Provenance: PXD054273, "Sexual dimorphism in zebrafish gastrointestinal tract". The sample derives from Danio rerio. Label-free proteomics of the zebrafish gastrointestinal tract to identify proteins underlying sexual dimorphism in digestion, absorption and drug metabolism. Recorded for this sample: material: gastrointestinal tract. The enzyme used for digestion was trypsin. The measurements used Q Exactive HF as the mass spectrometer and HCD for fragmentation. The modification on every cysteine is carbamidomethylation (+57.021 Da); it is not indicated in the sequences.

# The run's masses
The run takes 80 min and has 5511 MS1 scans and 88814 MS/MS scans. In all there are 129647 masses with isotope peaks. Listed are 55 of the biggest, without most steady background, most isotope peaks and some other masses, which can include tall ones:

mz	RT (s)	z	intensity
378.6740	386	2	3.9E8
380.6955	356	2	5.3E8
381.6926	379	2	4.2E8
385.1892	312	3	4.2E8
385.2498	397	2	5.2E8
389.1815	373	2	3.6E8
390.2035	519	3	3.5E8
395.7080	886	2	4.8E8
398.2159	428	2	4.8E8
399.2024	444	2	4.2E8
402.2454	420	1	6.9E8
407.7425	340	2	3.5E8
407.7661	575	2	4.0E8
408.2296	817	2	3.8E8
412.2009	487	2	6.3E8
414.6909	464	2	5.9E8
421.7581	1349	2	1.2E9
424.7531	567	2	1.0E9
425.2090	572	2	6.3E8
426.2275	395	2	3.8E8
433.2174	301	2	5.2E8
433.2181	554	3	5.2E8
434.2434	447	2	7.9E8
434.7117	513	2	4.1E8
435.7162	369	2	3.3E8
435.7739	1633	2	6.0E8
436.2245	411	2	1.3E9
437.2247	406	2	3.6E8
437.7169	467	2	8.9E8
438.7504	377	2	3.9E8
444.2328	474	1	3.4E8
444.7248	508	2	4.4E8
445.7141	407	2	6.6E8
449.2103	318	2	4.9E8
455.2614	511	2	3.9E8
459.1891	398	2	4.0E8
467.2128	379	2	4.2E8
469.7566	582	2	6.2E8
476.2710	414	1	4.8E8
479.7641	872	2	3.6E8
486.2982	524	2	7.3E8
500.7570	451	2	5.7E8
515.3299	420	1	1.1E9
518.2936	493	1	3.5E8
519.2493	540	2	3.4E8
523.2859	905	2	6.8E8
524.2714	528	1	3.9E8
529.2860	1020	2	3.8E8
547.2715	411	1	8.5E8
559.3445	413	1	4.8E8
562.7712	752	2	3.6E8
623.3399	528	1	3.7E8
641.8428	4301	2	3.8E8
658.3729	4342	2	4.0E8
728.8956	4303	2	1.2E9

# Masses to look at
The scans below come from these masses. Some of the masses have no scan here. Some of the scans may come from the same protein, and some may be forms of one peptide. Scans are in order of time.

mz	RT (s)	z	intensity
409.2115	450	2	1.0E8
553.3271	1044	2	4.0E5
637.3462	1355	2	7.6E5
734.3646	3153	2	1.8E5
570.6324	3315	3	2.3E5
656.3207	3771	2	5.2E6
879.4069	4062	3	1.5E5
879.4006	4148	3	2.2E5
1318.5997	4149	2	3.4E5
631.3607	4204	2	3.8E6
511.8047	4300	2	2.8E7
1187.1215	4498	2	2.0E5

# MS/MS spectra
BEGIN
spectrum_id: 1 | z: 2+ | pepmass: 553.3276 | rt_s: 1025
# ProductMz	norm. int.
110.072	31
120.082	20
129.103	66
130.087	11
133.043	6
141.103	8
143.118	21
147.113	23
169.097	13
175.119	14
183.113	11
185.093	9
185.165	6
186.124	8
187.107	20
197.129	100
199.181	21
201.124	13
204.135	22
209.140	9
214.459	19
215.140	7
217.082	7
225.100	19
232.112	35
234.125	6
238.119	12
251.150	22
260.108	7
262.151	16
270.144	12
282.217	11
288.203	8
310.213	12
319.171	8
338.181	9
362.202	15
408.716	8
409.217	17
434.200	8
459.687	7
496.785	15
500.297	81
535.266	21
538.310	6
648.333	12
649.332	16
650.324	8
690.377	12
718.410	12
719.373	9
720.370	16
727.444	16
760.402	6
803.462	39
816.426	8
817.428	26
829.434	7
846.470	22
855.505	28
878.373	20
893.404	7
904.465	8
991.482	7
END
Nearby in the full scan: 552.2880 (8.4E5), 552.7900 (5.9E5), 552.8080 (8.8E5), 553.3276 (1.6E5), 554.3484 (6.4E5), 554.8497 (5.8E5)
Call: LHQTQLLPR - leaning, 65%
Matched peaks:
110.072  immonium H
855.505  y7
251.150  b2
727.444  y6
496.785  y8^2
175.119  y1

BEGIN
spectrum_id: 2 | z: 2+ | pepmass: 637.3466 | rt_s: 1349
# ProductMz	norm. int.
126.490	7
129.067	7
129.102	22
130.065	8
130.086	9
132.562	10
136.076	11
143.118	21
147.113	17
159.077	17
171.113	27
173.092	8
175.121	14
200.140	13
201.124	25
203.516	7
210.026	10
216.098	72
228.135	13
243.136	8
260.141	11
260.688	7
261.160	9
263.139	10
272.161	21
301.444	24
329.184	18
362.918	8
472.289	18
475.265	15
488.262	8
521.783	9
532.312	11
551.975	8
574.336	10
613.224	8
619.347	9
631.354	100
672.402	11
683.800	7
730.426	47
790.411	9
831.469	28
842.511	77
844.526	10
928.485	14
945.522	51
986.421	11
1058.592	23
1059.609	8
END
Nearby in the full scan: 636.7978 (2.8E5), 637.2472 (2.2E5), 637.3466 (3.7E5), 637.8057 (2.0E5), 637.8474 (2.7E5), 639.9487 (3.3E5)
Call: TNLNTVGVSAAAR - confident, 99%
Matched peaks:
631.354  y7
216.098  b2
945.522  y10
730.426  y8
831.469  y9
201.124  internal TV
1058.592  y11
329.184  b3
159.077  internal SA
475.265  y5
175.121  y1
928.485  y10-NH3
200.140  internal NL-CO
228.135  internal NL
574.336  y6

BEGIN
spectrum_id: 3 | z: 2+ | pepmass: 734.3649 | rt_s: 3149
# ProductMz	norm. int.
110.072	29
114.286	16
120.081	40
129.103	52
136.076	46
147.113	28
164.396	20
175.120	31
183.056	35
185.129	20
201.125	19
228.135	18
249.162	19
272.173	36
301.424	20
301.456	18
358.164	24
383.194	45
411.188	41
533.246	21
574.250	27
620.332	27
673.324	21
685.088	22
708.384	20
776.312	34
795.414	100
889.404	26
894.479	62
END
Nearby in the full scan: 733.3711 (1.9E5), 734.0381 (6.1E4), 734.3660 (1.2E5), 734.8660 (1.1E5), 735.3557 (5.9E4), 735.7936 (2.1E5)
Call: [-17.0265]-QADLYVSEGLHPR - confident, 99%
Matched peaks:
795.414  y7
894.479  y8
136.076  immonium Y
383.194  a4
411.188  b4
272.173  y2
175.120  y1
110.072  immonium H
574.250  b5
889.404  b8
673.324  b6
708.384  y6

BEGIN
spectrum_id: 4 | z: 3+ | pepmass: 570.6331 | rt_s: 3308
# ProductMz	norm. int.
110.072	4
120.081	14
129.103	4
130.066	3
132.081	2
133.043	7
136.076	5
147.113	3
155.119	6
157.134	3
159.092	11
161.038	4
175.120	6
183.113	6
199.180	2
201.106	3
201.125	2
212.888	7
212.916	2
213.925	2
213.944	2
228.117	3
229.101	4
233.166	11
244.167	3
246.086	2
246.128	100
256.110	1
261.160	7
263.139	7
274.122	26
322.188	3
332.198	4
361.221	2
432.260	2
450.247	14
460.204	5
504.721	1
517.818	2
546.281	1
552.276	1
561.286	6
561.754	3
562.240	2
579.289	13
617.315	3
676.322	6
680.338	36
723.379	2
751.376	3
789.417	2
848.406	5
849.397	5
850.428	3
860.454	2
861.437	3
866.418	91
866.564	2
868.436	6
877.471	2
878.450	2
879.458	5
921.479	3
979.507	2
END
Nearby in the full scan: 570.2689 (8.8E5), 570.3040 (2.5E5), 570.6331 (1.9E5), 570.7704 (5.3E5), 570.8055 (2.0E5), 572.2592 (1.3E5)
Call: ASAALHEAVALDEAVSR - fairly confident, 90%
Matched peaks:
680.338  b7
175.120  y1
676.322  y6
110.072  immonium H
850.428  b9
921.479  b10
751.376  b8
432.260  y4
789.417  y7
361.221  y3
723.379  a8
860.454  y8

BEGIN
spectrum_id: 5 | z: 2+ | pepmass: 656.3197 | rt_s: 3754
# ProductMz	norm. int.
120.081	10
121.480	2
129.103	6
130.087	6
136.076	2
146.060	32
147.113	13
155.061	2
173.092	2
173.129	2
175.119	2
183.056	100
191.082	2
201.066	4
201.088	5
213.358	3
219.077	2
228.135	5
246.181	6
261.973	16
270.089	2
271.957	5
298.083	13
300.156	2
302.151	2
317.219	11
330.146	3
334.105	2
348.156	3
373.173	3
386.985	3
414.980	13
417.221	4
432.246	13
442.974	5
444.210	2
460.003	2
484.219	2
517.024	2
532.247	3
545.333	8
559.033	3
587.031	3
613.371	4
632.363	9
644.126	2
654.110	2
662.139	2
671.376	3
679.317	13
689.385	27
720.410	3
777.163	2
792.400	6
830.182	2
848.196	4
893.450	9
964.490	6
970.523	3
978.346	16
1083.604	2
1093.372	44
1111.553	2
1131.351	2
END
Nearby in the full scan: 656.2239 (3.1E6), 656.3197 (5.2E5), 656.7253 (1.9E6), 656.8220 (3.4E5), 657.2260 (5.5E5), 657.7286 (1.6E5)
Call: EAFATIFDQNR - fairly confident, 90%
Matched peaks:
679.317  y5
120.081  immonium F
893.450  y7
964.490  y8
792.400  y6
201.088  b2
417.221  y3
532.247  y4
330.146  b3-H2O
348.156  b3
173.092  a2
1111.553  y9
175.119  y1

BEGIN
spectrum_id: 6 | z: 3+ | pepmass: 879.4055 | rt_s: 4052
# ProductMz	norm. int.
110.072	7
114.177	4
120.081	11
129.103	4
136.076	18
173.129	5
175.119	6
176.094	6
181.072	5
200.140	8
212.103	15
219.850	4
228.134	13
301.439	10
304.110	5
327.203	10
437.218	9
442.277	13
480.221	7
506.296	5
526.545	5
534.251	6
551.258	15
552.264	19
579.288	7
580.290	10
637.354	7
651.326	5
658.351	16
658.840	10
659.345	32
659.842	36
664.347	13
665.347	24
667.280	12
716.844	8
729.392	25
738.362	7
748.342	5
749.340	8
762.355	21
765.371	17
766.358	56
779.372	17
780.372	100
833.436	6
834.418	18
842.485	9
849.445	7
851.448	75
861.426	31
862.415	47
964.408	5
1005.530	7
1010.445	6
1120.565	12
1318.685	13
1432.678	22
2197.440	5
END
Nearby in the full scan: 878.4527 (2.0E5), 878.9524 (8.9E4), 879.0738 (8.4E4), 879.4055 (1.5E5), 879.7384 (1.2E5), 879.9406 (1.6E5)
Call: LM[+15.9949]DSVNGGSSPYQYDYIASEPLGR as its M+1 isotope - fairly confident, 90%
Matched peaks:
729.392  y7
552.264  y10-NH3^2
136.076  immonium Y
779.372  y13-NH3^2
658.351  y6
442.277  y4
1120.565  y10
842.485  y8
1005.530  y9
175.119  y1
964.408  b10

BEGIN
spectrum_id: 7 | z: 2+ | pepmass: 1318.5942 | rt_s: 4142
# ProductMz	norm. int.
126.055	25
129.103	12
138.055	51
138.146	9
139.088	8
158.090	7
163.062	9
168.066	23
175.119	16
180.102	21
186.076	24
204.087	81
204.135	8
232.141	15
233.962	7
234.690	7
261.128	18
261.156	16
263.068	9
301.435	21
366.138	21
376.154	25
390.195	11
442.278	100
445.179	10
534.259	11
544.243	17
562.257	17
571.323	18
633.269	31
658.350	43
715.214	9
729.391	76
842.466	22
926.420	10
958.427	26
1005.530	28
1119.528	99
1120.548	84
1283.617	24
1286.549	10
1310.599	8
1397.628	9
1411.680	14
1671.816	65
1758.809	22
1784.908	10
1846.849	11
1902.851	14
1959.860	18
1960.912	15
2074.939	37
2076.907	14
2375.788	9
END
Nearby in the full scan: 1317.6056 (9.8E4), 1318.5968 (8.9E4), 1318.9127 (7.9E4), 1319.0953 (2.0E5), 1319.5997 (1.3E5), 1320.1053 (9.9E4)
Call: LM[+15.9949]DSVN[+0.9840]GGSSPYQYDYIASEPLGR - fairly confident, 90%
Matched peaks:
442.278  y4
1120.548  y10
729.391  y7
1671.816  y14
658.350  y6
2074.939  y19
1005.530  y9
376.154  b3
1283.617  y11
842.466  y8
1758.809  y15
571.323  y5
261.128  b2
562.257  b5
544.243  b5-H2O
175.119  y1
232.141  y2
1411.680  y12
1902.851  y17
534.259  a5
445.179  b4-H2O
263.068  internal M[+15.9949]D
158.090  y1-NH3

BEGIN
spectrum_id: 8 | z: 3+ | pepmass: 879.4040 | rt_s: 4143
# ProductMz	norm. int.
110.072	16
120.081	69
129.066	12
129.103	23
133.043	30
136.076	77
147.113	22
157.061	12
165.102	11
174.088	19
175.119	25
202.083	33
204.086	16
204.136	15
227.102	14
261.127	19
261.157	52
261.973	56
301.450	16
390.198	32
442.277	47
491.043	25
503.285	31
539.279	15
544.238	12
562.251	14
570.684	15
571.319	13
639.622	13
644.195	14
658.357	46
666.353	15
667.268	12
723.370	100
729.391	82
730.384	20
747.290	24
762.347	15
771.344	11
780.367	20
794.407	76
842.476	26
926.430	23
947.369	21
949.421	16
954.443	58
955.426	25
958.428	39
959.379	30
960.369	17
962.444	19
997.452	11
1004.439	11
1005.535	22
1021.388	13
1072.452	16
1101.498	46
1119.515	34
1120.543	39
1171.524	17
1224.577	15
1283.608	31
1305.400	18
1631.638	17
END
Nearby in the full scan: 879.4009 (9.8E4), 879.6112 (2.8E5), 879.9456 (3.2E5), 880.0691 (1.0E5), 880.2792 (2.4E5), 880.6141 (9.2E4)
Call: LM[+15.9949]DSVNGGSSPYQYDYIASEPLGR as its M+1 isotope - leaning, 75%; or LM[+15.9949]DSVN[+0.9840]GGSSPYQYDYIASEPLGR - doubtful, 15%
Matched peaks (top candidate):
729.391  y7
136.076  immonium Y
442.277  y4
658.357  y6
1120.543  y10
202.083  internal GGS
1283.608  y11
842.476  y8
175.119  y1
1005.535  y9
947.369  b10-NH3
261.127  b2
562.251  b5
571.319  y5
667.268  internal PYQYD
544.238  b5-H2O
997.452  b11-CH4SO

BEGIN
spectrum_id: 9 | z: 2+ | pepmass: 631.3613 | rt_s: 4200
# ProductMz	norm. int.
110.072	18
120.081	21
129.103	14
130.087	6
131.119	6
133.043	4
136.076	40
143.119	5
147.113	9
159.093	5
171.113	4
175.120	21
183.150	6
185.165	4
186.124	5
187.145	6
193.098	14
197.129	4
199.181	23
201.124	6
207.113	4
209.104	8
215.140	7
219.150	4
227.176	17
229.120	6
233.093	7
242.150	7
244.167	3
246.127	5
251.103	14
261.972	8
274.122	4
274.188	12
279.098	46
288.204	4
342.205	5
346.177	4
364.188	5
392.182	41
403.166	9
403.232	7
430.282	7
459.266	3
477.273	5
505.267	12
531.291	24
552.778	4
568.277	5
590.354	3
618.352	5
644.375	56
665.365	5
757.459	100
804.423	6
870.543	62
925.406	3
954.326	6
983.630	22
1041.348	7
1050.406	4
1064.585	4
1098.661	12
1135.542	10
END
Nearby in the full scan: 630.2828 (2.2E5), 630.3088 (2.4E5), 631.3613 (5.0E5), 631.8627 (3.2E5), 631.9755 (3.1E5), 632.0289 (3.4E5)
Call: YDIILIQEVR - confident, 99%
Matched peaks:
757.459  y6
870.543  y7
644.375  y5
279.098  b2
392.182  b3
136.076  immonium Y
531.291  y4
199.181  internal II-CO
983.630  y8
175.120  y1
227.176  internal II
251.103  a2
274.188  y2
1098.661  y9
505.267  b4
403.232  y3
242.150  internal IQ
201.124  internal DI-CO
229.120  internal DI
364.188  a3
342.205  internal DII
477.273  a4
618.352  b5
590.354  a5

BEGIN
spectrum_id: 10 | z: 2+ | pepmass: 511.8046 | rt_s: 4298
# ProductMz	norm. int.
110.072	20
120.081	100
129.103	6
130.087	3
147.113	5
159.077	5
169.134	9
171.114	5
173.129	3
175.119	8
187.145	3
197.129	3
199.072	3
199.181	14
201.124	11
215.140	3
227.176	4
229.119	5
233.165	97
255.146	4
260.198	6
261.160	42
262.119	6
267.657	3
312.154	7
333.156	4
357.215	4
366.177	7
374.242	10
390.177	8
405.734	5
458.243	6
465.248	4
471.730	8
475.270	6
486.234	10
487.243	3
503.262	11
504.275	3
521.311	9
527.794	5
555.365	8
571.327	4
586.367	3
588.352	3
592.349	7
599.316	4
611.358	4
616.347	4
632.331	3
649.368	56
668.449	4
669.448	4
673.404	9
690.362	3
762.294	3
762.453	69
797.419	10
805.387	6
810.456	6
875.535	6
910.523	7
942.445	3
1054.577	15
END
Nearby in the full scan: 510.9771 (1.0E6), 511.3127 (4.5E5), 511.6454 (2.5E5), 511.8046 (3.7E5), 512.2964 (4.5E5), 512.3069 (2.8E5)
Call: FLIGAFNIK - confident, 99%
Matched peaks:
120.081  immonium F
233.165  a2
762.453  y7
649.368  b6
261.160  b2
199.181  internal LI-CO
374.242  b3
521.311  y4
390.177  internal GAFN
592.349  y5
262.119  internal FN
875.535  y8
129.103  y1-H2O
260.198  y2
147.113  y1
171.114  internal IG
333.156  internal AFN
357.215  y3-NH3
227.176  internal LI
130.087  y1-NH3
504.275  y4-NH3

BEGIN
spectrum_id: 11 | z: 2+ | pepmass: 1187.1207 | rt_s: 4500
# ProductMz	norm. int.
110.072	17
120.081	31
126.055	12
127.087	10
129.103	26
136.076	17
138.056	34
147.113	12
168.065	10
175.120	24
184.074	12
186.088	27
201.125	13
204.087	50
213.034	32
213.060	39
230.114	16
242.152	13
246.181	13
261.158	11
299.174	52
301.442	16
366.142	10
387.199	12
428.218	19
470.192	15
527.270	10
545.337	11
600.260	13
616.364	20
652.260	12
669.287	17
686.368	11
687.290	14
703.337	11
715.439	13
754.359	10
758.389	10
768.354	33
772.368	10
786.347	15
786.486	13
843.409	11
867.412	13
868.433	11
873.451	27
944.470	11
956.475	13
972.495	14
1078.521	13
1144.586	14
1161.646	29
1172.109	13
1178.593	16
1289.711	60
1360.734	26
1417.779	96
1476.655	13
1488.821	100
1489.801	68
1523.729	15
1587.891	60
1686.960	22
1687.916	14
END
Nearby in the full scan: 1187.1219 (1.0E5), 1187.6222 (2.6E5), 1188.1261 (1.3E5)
Call: NAIEDGSVVAGAGAFEVAVADALVK - confident, 99%
Matched peaks:
1488.821  y16
1417.779  y15
1289.711  y13
1587.891  y17
299.174  b3
768.354  b8-H2O
120.081  immonium F
1161.646  y11
186.088  b2
1360.734  y14
129.103  y1-H2O
1686.960  y18
616.364  y6
428.218  b4
669.287  b7-H2O
1178.593  p-NH3^2
786.347  b8
687.290  b7
715.439  y7
786.486  y8
600.260  b6
956.475  b10
867.412  b9-H2O
246.181  y2
242.152  internal AVA
147.113  y1
545.337  y5

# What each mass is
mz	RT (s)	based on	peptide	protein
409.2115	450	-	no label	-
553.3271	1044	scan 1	LHQTQLLPR (uncertain)	eif5, if the peptide is right
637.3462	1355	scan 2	TNLNTVGVSAAAR	alp3
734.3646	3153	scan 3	[-17.0265]-QADLYVSEGLHPR	cct6a
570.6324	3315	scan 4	ASAALHEAVALDEAVSR	alp3
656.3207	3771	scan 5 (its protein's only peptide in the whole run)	EAFATIFDQNR	mtarc1 (rests on one peptide)
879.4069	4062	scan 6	LM[+15.9949]DSVNGGSSPYQYDYIASEPLGR as its M+1 isotope	dnase1
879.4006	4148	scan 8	LM[+15.9949]DSVNGGSSPYQYDYIASEPLGR as its M+1 isotope (uncertain)	dnase1
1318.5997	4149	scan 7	LM[+15.9949]DSVN[+0.9840]GGSSPYQYDYIASEPLGR	dnase1
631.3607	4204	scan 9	YDIILIQEVR	dnase1
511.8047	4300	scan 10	FLIGAFNIK	dnase1
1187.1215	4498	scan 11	NAIEDGSVVAGAGAFEVAVADALVK	cct6a

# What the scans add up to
- Scans 2 and 4: 2 peptides of Alkaline phosphatase, tissue-nonspecific isozyme isoform X1 (alp3, A0AC58H9U2). These scans cover residues 184-196 and 404-420 of its 597 residues.
- Scans 3 and 11: 2 peptides of Chaperonin-containing TCP1, subunit 6A (zeta 1) (cct6a, Q7ZYX4). These scans cover residues 105-117 and 400-424 of its 531 residues.
- Scans 6, 7, 8, 9 and 10: 3 peptides of Deoxyribonuclease-1 isoform X1 (dnase1, A0AC58ILR1). These scans cover residues 20-28, 51-60 and 70-93 of its 278 residues.